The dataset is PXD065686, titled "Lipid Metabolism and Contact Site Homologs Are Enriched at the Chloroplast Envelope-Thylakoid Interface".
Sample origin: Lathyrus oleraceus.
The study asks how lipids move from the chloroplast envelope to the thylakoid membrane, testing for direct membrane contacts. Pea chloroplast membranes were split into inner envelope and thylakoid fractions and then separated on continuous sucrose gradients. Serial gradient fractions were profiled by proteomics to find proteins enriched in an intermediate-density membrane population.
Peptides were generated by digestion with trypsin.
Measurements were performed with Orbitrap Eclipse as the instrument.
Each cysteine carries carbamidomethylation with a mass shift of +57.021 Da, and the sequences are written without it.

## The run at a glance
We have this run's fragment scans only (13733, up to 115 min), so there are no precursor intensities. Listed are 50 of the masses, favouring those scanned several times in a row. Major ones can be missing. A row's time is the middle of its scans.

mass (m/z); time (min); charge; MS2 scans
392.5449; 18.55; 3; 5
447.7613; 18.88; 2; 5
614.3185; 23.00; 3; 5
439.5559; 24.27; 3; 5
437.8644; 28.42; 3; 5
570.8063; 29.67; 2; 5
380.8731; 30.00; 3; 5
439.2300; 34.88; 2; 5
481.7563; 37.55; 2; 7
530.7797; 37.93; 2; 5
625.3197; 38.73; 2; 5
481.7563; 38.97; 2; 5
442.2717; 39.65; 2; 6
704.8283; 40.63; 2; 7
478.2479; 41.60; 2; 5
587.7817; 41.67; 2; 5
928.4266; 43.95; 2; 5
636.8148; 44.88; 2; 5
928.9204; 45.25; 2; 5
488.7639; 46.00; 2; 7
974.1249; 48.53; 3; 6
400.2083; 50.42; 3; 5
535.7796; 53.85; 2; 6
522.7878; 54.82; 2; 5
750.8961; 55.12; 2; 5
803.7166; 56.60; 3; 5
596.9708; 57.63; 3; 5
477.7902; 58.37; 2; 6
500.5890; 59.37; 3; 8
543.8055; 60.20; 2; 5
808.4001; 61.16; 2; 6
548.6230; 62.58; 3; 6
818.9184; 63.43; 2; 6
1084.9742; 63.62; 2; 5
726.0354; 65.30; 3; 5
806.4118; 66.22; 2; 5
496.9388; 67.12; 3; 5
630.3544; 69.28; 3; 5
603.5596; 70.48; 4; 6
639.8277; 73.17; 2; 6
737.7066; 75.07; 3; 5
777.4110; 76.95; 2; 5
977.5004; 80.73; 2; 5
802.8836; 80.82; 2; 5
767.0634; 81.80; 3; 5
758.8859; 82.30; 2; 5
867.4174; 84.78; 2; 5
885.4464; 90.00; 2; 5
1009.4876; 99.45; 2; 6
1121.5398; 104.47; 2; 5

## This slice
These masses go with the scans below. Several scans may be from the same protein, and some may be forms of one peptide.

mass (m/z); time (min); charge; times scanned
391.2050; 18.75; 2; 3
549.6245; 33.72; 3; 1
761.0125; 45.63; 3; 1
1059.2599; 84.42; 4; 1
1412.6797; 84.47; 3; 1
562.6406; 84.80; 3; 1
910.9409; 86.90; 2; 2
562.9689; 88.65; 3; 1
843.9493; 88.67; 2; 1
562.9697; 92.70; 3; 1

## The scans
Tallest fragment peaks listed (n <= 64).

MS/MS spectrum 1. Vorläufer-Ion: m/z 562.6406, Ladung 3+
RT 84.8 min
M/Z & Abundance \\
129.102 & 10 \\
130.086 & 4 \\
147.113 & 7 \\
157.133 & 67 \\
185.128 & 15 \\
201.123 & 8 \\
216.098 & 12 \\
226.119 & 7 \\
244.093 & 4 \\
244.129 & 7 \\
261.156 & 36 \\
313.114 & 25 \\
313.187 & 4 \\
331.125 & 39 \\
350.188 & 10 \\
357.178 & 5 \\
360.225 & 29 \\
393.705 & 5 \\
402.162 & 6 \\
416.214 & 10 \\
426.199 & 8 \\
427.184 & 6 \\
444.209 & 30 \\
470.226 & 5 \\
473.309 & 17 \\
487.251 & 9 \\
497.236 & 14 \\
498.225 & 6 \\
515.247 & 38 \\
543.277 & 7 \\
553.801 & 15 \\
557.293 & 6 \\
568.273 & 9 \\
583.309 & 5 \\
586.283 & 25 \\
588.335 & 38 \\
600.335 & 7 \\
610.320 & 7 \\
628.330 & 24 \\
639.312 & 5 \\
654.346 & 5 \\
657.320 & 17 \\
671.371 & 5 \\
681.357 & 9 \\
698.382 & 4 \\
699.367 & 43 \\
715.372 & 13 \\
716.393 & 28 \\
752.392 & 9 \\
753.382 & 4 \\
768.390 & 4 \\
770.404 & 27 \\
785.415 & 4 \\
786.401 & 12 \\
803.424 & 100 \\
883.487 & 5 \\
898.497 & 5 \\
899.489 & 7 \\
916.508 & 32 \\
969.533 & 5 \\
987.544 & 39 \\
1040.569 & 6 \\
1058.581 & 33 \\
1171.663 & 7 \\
Plausible peptides:
1. ALDSQIAALSQDIVNK (prob. 0.99)
Marked peaks: y7 = 803.424 | a2 = 157.133 | b7 = 699.367 | y9 = 987.544 | internal DSQ = 331.125 | b5 = 515.247 | y5 = 588.335 | y2 = 261.156 | y10 = 1058.581 | y8 = 916.508 | internal LDSQ = 444.209 | y3 = 360.225 | y6 = 716.393 | b8 = 770.404 | internal DSQ-H2O = 313.114 | b6 = 628.330 | y4 = 473.309 | b2 = 185.128 | b5-H2O = 497.236 | y7-NH3 = 786.401 | internal SQ = 216.098 | y1-H2O = 129.102 | y6-NH3²⁺ = 350.188 | b8-H2O = 752.392 | a5 = 487.251 | b7-H2O = 681.357 | internal LS = 201.123 | y8-NH3 = 899.489 | y1 = 147.113 | b6-H2O = 610.320 | y11 = 1171.663 | a6 = 600.335 | y2-NH3 = 244.129 | y10-H2O = 1040.569 | a7 = 671.371 | y9-H2O = 969.533 | y7-NH3²⁺ = 393.705 | b9 = 883.487 | y8-H2O = 898.497 | internal QDI = 357.178 | y7-H2O = 785.415 | y1-NH3 = 130.086 | y6-H2O = 698.382 | b8-NH3 = 753.382 | internal QD = 244.093 | internal QIA = 313.187

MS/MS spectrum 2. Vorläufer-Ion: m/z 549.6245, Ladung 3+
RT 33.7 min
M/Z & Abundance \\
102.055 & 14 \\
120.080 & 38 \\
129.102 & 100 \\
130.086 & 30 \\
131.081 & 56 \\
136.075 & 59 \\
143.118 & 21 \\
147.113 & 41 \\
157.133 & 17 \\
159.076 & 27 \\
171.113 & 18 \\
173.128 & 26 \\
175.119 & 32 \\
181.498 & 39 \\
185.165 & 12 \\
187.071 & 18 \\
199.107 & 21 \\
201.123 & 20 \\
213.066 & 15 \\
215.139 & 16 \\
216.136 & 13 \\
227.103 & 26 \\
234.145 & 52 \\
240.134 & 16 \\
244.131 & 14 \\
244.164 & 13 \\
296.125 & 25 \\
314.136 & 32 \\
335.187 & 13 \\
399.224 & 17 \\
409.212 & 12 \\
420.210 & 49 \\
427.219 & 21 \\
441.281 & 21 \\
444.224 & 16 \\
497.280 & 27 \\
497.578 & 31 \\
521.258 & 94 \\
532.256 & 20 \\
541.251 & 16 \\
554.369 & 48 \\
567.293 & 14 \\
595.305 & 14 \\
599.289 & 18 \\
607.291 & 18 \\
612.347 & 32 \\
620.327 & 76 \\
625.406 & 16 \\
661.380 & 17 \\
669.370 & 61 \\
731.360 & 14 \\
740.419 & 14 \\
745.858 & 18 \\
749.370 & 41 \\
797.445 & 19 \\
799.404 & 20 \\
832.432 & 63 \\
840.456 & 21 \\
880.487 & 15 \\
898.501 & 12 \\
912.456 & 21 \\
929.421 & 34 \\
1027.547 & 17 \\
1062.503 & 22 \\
Plausible peptides:
1. KQLALADGTEVTGESK (prob. 0.99)
Marked peaks: y1-H2O = 129.102 | y5 = 521.258 | y6 = 620.327 | y2 = 234.145 | y4 = 420.210 | b5 = 554.369 | y7 = 749.370 | y1 = 147.113 | b2-H2O²⁺ = 120.080 | y1-NH3 = 130.086 | b4 = 441.281 | b8 = 797.445 | b8²⁺ = 399.224 | b10 = 1027.547 | b2-NH3 = 240.134 | b6 = 625.406 | b9-H2O = 880.487 | b7 = 740.419 | immonium E = 102.055 | y7-H2O = 731.360 | y2-H2O = 216.136 | b9 = 898.501

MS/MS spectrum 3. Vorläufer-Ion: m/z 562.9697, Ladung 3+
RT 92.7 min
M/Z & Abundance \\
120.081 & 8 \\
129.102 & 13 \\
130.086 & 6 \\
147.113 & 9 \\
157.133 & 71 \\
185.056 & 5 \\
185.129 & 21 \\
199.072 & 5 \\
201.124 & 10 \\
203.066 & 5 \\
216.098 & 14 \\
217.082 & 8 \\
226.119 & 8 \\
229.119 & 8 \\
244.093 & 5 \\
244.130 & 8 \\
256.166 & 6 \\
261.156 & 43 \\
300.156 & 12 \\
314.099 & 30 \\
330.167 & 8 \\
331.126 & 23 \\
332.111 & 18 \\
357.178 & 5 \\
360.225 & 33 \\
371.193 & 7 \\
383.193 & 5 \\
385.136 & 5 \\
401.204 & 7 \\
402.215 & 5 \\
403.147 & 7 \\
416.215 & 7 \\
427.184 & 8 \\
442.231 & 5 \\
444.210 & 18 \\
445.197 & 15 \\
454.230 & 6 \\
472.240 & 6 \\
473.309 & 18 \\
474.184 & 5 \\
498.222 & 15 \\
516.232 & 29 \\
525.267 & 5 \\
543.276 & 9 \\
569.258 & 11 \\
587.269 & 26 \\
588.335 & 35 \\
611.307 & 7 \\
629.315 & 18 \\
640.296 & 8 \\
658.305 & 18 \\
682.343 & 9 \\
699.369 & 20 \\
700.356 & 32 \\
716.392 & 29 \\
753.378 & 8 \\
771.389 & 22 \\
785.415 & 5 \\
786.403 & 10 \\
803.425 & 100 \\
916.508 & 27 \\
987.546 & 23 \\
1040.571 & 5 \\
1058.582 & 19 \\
Against scan 1, the neutral mass is about 0.99 Da heavier. Recurring here: that scan's y3, y4, y5, y6, y7, y8, y9 and y10. Moved by the same mass: scan 1's b5 to 516.232, b6 to 629.315, b7 to 700.356, b8 to 771.389.
Plausible peptides:
1. ALDSQ(deam)IAALSQDIVNK (prob. 0.98)
Marked peaks: y7 = 803.425 | a2 = 157.133 | y2 = 261.156 | y5 = 588.335 | y3 = 360.225 | b7 = 700.356 | internal DSQ(deam)-H2O = 314.099 | y6 = 716.392 | b5 = 516.232 | y8 = 916.508 | y9 = 987.546 | internal SQD = 331.126 | b8 = 771.389 | b2 = 185.129 | y6-NH3 = 699.369 | y10 = 1058.582 | internal DSQ(deam) = 332.111 | b6 = 629.315 | y4 = 473.309 | internal LSQD = 444.210 | b5-H2O = 498.222 | internal SQ = 216.098 | y1-H2O = 129.102 | b3 = 300.156 | y7-NH3 = 786.403 | internal LS = 201.124 | y1 = 147.113 | b7-H2O = 682.343 | internal SQ(deam)I = 330.167 | y2-NH3 = 244.130 | b8-H2O = 753.378 | internal SQ(deam) = 217.082 | internal LD = 229.119 | internal SQ(deam)IA = 401.204 | b6-H2O = 611.307 | internal IAA = 256.166 | y1-NH3 = 130.086 | y7²⁺ = 402.215 | internal DIVN = 442.231 | y10-H2O = 1040.571 | internal QDI = 357.178 | internal SQ(deam)-H2O = 199.072 | internal DS = 203.066 | internal DS-H2O = 185.056 | y7-H2O = 785.415 | internal QD = 244.093

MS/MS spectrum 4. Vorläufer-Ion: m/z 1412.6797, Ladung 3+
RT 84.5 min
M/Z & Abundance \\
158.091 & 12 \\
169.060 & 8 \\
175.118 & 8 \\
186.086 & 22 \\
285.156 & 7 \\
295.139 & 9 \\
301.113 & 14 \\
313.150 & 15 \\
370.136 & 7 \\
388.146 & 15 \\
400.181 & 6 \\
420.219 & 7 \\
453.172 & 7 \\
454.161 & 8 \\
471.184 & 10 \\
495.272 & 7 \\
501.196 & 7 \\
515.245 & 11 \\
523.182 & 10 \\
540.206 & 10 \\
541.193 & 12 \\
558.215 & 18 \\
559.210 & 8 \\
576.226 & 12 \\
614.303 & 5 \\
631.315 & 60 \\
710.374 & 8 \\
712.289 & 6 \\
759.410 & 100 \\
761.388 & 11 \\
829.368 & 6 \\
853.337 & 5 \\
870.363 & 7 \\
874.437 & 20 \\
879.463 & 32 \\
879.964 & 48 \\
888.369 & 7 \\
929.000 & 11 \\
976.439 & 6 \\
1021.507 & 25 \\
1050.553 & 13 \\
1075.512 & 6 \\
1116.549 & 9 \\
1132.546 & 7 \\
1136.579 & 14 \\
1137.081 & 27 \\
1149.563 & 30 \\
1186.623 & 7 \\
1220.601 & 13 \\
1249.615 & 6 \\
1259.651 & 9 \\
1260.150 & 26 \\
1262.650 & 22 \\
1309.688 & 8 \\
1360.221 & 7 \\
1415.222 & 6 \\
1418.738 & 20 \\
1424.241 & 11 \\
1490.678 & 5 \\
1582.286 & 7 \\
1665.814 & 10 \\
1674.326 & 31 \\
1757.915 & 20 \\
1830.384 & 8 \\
Plausible peptides:
1. NADSTSPTNPSSNDQ(deam)TVFVGDKDVPLEGVIQFDKPNSSAR picked at isotope +1 (prob. 0.45)
2. NADSTSPTNPSSN(deam)DQTVFVGDKDVPLEGVIQFDKPNSSAR picked at isotope +1 (prob. 0.35)
3. NADSTSPTNPSSNDQTVFVGDKDVPLEGVIQFDKPNSSAR picked at isotope +2 (prob. 0.10)
The 1 Da shift has two readings: isotope or deamidation.
Marked peaks under the best match: y7 = 759.410 | y6 = 631.315 | y16²⁺ isotope = 879.964 | y16²⁺ = 879.463 | y31²⁺ = 1674.326 | y10 = 1149.563 | y21²⁺ isotope = 1137.081 | y23²⁺ isotope = 1260.150 | y9 = 1021.507 | b2 = 186.086 | y11 = 1262.650 | y13 = 1418.738 | y16 = 1757.915 | y8 = 874.437 | b6-H2O = 558.215 | b4 = 388.146 | internal PTN = 313.150 | b3 = 301.113 | y21²⁺ = 1136.579 | y19²⁺ = 1050.553 | b6 = 576.226 | a2 = 158.091 | y26²⁺ = 1424.241 | y17²⁺ = 929.000 | y31-NH3²⁺ = 1665.814 | b5-H2O = 471.184 | y23²⁺ = 1259.651 | internal PTN-H2O = 295.139 | y34²⁺ = 1830.384 | b2-NH3 = 169.060 | y1 = 175.118 | b4-H2O = 370.136 | internal PSSND = 501.196 | y29²⁺ = 1582.286 | y4 = 420.219 | b9-H2O = 870.363 | y10-NH3 = 1132.546 | b9 = 888.369 | y26-H2O²⁺ = 1415.222 | internal SPTN = 400.181

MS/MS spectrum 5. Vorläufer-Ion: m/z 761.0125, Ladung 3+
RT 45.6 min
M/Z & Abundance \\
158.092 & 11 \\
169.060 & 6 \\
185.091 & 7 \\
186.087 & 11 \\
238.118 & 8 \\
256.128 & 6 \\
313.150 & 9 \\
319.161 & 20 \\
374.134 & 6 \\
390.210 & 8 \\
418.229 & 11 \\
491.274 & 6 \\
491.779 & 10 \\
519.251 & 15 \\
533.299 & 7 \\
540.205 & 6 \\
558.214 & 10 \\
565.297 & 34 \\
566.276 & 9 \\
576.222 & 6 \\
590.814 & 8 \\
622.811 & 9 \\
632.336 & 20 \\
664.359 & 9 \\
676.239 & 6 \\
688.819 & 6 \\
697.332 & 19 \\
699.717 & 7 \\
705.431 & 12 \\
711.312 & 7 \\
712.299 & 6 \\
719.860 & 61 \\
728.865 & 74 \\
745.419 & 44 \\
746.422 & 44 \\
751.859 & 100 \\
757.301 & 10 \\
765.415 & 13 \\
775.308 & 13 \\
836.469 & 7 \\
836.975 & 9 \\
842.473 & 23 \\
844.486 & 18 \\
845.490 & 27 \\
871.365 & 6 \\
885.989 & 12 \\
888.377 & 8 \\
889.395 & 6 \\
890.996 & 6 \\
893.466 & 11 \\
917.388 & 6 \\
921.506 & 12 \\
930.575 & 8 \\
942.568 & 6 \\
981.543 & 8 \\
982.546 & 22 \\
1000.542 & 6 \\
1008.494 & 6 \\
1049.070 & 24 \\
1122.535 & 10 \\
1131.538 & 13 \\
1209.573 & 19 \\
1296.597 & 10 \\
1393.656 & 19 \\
Plausible peptides:
1. NADSTSPTNPSSNDQTVFVGDK (prob. 0.99)
Marked peaks: y5 = 565.297 | y3 = 319.161 | y13 = 1393.656 | y13²⁺ = 697.332 | y11 = 1209.573 | y7 = 765.415 | y4 = 418.229 | a2 = 158.092 | y8 = 893.466 | b2 = 186.087 | y10 = 1122.535 | b8-NH3 = 757.301 | b6-H2O = 558.214 | y12 = 1296.597 | y6 = 664.359 | internal PTN = 313.150 | b9 = 888.377 | y13-NH3²⁺ = 688.819 | y9 = 1008.494 | b6 = 576.222 | b2-NH3 = 169.060
Probably mixed in: EFDM(ox)HVIIETNR (2+), giving y3 = 390.210 | y4 = 519.251 | y5 = 632.336 | b5 = 676.239 | y6 = 745.419 | b6 = 775.308 | y7 = 844.486 | y8 = 981.543

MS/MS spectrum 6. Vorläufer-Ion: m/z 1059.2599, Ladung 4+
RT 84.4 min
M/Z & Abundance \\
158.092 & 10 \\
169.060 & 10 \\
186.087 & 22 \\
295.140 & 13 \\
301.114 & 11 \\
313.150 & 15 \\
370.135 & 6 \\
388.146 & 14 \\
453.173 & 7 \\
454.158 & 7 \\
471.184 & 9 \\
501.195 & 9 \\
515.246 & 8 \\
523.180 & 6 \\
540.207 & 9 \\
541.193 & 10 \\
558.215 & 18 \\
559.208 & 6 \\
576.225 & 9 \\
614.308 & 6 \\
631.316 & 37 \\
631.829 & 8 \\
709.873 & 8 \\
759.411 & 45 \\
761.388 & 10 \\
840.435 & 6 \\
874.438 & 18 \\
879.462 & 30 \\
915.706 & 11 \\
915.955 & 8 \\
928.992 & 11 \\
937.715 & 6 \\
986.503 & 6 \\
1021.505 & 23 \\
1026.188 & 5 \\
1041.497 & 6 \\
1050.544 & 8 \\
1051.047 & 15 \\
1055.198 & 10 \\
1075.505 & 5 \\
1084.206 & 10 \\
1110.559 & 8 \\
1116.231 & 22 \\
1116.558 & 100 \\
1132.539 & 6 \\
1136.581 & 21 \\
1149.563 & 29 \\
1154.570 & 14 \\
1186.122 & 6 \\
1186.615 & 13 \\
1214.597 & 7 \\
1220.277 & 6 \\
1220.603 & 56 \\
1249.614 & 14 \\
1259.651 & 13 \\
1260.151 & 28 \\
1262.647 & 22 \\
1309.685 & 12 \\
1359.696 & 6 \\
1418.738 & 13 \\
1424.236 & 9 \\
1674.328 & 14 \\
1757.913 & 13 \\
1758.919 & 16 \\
Plausible peptides:
1. NADSTSPTNPSSNDQTVFVGDKDVPLEGVIQFDKPNSSAR (prob. 0.99)
Marked peaks: y7 = 759.411 | y6 = 631.316 | y16²⁺ = 879.462 | y10 = 1149.563 | y23²⁺ isotope = 1260.151 | y9 = 1021.505 | b2 = 186.087 | y31³⁺ = 1116.231 | y11 = 1262.647 | y21²⁺ = 1136.581 | y8 = 874.438 | b6-H2O = 558.215 | y16 isotope = 1758.919 | internal PTN = 313.150 | b4 = 388.146 | y23²⁺ = 1259.651 | y22²⁺ isotope = 1186.615 | y16 = 1757.913 | internal PTN-H2O = 295.140 | y13 = 1418.738 | y17²⁺ = 928.992 | b3 = 301.114 | a2 = 158.092 | b2-NH3 = 169.060 | b5-H2O = 471.184 | b6 = 576.225 | internal PSSND = 501.195 | y11²⁺ = 631.829 | y13²⁺ = 709.873 | y34³⁺ = 1220.277 | b4-H2O = 370.135 | y10-NH3 = 1132.539 | y22²⁺ = 1186.122 | y25²⁺ = 1359.696 | y18²⁺ = 986.503

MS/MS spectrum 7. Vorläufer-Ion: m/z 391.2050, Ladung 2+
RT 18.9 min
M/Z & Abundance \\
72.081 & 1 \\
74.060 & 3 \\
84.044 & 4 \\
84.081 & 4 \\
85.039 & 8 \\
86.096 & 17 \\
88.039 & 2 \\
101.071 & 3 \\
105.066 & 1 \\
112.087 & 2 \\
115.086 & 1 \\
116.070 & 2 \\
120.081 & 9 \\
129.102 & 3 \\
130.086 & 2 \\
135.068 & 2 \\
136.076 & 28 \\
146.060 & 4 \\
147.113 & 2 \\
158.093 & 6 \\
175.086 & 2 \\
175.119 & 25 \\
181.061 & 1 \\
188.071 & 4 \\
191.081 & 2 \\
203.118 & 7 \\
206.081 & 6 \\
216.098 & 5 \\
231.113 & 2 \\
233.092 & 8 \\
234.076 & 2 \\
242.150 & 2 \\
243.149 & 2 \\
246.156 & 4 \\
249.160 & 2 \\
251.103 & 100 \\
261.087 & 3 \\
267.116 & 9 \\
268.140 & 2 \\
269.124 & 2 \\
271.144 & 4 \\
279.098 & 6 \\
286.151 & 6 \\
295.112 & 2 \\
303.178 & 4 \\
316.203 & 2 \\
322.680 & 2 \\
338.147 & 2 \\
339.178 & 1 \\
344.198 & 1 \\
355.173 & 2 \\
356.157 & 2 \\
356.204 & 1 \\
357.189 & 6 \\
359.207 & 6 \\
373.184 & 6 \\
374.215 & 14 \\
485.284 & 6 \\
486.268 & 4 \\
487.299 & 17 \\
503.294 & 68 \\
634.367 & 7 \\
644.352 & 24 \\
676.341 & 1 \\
Plausible peptides: none found

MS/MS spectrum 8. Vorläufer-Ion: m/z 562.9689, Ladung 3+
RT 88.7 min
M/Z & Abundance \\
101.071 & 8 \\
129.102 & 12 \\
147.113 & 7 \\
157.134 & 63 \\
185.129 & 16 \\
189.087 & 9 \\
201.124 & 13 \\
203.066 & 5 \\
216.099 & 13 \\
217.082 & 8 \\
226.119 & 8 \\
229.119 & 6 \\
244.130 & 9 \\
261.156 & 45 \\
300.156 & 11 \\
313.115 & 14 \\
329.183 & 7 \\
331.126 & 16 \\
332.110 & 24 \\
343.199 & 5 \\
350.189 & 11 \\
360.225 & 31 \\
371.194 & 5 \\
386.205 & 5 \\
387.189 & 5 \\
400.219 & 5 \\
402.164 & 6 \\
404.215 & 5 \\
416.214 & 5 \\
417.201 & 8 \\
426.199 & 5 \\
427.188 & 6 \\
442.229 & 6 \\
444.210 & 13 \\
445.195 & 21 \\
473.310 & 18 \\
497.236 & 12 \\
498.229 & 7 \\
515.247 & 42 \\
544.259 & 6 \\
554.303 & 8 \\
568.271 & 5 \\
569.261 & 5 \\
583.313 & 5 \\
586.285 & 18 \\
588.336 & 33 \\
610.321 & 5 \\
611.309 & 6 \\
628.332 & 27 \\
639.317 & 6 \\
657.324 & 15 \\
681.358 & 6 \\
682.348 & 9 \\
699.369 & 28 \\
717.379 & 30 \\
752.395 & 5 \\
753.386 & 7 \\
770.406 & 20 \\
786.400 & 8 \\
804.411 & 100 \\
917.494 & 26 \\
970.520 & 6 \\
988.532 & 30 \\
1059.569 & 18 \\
Same precursor as scan 3, but 4 min earlier. A modification may sit on another residue here, which would move the fragments between the two sites. Recurring here: scan 3's b2, b3, y1, y2, y3, y4 and y5.
Plausible peptides:
1. ALDSQIAALSQ(deam)DIVNK (prob. 0.99)
Marked peaks: y7 = 804.411 | a2 = 157.134 | y2 = 261.156 | b5 = 515.247 | y5 = 588.336 | y3 = 360.225 | y9 = 988.532 | y6 = 717.379 | b7 = 699.369 | b6 = 628.332 | y8 = 917.494 | internal SQ(deam)D = 332.110 | internal LSQ(deam)D = 445.195 | b8 = 770.406 | y10 = 1059.569 | y4 = 473.310 | internal DSQ = 331.126 | b2 = 185.129 | internal DSQ-H2O = 313.115 | internal LDSQ = 444.210 | internal SQ = 216.099 | internal LS = 201.124 | y1-H2O = 129.102 | b5-H2O = 497.236 | y6-H2O²⁺ = 350.189 | b3 = 300.156 | y2-NH3 = 244.130 | internal SQ(deam)-CO = 189.087 | b7-NH3 = 682.348 | y7-H2O = 786.400 | immonium Q = 101.071 | internal SQ(deam) = 217.082 | b8-NH3 = 753.386 | internal SQI = 329.183 | y1 = 147.113 | internal LD = 229.119 | b6-NH3 = 611.309 | internal DIVN = 442.229 | b10 = 970.520 | b7-H2O = 681.358 | b8-H2O = 752.395 | b6-H2O = 610.321 | internal DS = 203.066 | b4 = 387.189 | internal SQIA = 400.219 | y3-NH3 = 343.199

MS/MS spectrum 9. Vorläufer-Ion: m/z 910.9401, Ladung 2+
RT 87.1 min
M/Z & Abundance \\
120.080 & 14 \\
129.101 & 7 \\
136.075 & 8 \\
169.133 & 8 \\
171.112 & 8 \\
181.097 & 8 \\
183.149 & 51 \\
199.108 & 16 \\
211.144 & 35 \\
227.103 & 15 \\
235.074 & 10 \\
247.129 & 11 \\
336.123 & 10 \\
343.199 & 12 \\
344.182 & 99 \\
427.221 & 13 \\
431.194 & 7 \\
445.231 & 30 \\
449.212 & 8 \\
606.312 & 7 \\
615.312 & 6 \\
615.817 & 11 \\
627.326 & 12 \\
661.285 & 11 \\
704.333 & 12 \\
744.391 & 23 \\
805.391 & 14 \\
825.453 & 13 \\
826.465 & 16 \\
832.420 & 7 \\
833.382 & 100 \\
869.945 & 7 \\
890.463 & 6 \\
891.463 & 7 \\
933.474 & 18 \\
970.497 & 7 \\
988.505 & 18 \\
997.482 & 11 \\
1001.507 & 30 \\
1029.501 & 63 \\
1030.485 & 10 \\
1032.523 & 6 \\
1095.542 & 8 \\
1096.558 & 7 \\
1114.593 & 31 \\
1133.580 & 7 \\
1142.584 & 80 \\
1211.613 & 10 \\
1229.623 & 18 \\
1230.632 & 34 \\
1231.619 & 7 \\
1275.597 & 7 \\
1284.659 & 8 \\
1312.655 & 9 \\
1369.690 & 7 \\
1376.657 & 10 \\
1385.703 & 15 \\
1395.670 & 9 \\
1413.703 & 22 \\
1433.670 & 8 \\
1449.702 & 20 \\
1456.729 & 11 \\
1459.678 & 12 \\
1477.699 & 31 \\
Plausible peptides:
1. GIDRDFEPVLSM(ox)TPLN(deam) (prob. 0.99)
Marked peaks: b7 = 833.382 | y3 = 344.182 | b10 = 1142.584 | b9 = 1029.501 | internal PL-CO = 183.149 | internal PL = 211.144 | a10 = 1114.593 | b13 = 1477.699 | a9 = 1001.507 | y4 = 445.231 | b13-CH4SO = 1413.703 | a13 = 1449.702 | y9 = 988.505 | b11 = 1229.623 | internal TP = 199.108 | internal EP = 227.103 | immonium F = 120.080 | y4-H2O = 427.221 | b6 = 704.333 | b13-H2O = 1459.678 | y2 = 247.129 | y6-H2O = 661.285 | b12 = 1376.657 | b11-H2O = 1211.613 | internal SM(ox) = 235.074 | internal SM(ox)T = 336.123 | b12-CH4SO = 1312.655 | internal TP-H2O = 181.097 | b2 = 171.112 | y9-H2O = 970.497 | y8 = 891.463 | b11-H2O²⁺ = 606.312 | b11²⁺ = 615.312

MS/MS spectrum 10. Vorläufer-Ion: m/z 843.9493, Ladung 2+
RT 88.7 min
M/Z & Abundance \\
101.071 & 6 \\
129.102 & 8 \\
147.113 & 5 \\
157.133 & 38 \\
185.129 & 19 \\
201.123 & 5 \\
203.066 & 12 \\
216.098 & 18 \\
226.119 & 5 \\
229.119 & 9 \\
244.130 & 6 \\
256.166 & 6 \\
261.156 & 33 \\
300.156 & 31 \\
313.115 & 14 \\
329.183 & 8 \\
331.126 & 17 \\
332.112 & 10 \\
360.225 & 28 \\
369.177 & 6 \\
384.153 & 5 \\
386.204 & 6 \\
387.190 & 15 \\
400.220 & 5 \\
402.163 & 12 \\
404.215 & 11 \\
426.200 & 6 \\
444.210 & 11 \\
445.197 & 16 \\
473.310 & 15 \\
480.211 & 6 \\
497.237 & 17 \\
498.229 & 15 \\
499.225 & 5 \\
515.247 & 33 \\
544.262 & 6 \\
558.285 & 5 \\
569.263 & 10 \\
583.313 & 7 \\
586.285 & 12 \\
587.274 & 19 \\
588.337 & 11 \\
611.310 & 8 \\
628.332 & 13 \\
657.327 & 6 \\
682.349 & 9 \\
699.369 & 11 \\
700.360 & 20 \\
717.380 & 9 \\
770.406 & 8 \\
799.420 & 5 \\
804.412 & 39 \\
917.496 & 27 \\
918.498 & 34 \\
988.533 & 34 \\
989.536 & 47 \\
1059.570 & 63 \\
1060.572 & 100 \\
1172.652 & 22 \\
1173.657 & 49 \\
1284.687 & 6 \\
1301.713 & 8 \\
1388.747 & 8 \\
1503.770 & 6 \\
The same neutral mass as scan 8, in a different charge state and at about the same time. Recurring here: that scan's y3, y4, y5, y6, y7, y8, y9 and y10.
Plausible peptides:
1. ALDSQIAALSQ(deam)DIVNK (prob. 0.99)
Marked peaks: y10 = 1059.570 | y7 = 804.412 | a2 = 157.133 | y9 = 988.533 | b5 = 515.247 | y2 = 261.156 | b3 = 300.156 | y3 = 360.225 | y8 = 917.496 | y11 = 1172.652 | y6-NH3 = 700.360 | b2 = 185.129 | internal SQ = 216.098 | internal DSQ = 331.126 | b5-H2O = 497.237 | internal LSQ(deam)D = 445.197 | y4 = 473.310 | b4 = 387.190 | internal DSQ-H2O = 313.115 | b6 = 628.332 | internal DS = 203.066 | y5 = 588.337 | internal LDSQ = 444.210 | b7 = 699.369 | internal SQ(deam)D = 332.112 | y6 = 717.380 | b7-NH3 = 682.349 | internal LD = 229.119 | y1-H2O = 129.102 | b6-NH3 = 611.310 | internal SQI = 329.183 | b8 = 770.406 | b4-H2O = 369.177 | immonium Q = 101.071 | internal IAA = 256.166 | y2-NH3 = 244.130 | y1 = 147.113 | y15-H2O²⁺ = 799.420 | internal SQIA = 400.220 | internal LS = 201.123

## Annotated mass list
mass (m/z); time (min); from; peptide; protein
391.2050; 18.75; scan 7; unassigned; -
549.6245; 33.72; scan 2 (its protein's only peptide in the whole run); KQLALADGTEVTGESK; Acyl carrier protein (A0A9D5ARM1) (rests on one peptide)
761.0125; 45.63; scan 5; NADSTSPTNPSSNDQTVFVGDK; Transmembrane protein (A0A9D4W0B2)
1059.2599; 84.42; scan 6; NADSTSPTNPSSNDQTVFVGDKDVPLEGVIQFDKPNSSAR; Transmembrane protein (A0A9D4W0B2)
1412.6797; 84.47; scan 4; NADSTSPTNPSSNDQ(deam)TVFVGDKDVPLEGVIQFDKPNSSAR picked at isotope +1 (uncertain); Transmembrane protein (A0A9D4W0B2)
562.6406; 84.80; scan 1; ALDSQIAALSQDIVNK; ATP synthase subunit b', chloroplastic (A0A9D5B718)
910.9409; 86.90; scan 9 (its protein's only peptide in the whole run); GIDRDFEPVLSM(ox)TPLN(deam); psbC (rests on one peptide)
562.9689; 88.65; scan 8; ALDSQIAALSQ(deam)DIVNK; ATP synthase subunit b', chloroplastic (A0A9D5B718)
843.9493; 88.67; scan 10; ALDSQIAALSQ(deam)DIVNK; ATP synthase subunit b', chloroplastic (A0A9D5B718)
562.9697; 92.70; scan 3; ALDSQ(deam)IAALSQDIVNK; ATP synthase subunit b', chloroplastic (A0A9D5B718)

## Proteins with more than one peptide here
- Scans 4, 5 and 6: 2 peptides of Transmembrane protein (KIW84_060497, A0A9D4W0B2). These scans cover residues 55-94 of its 250 residues.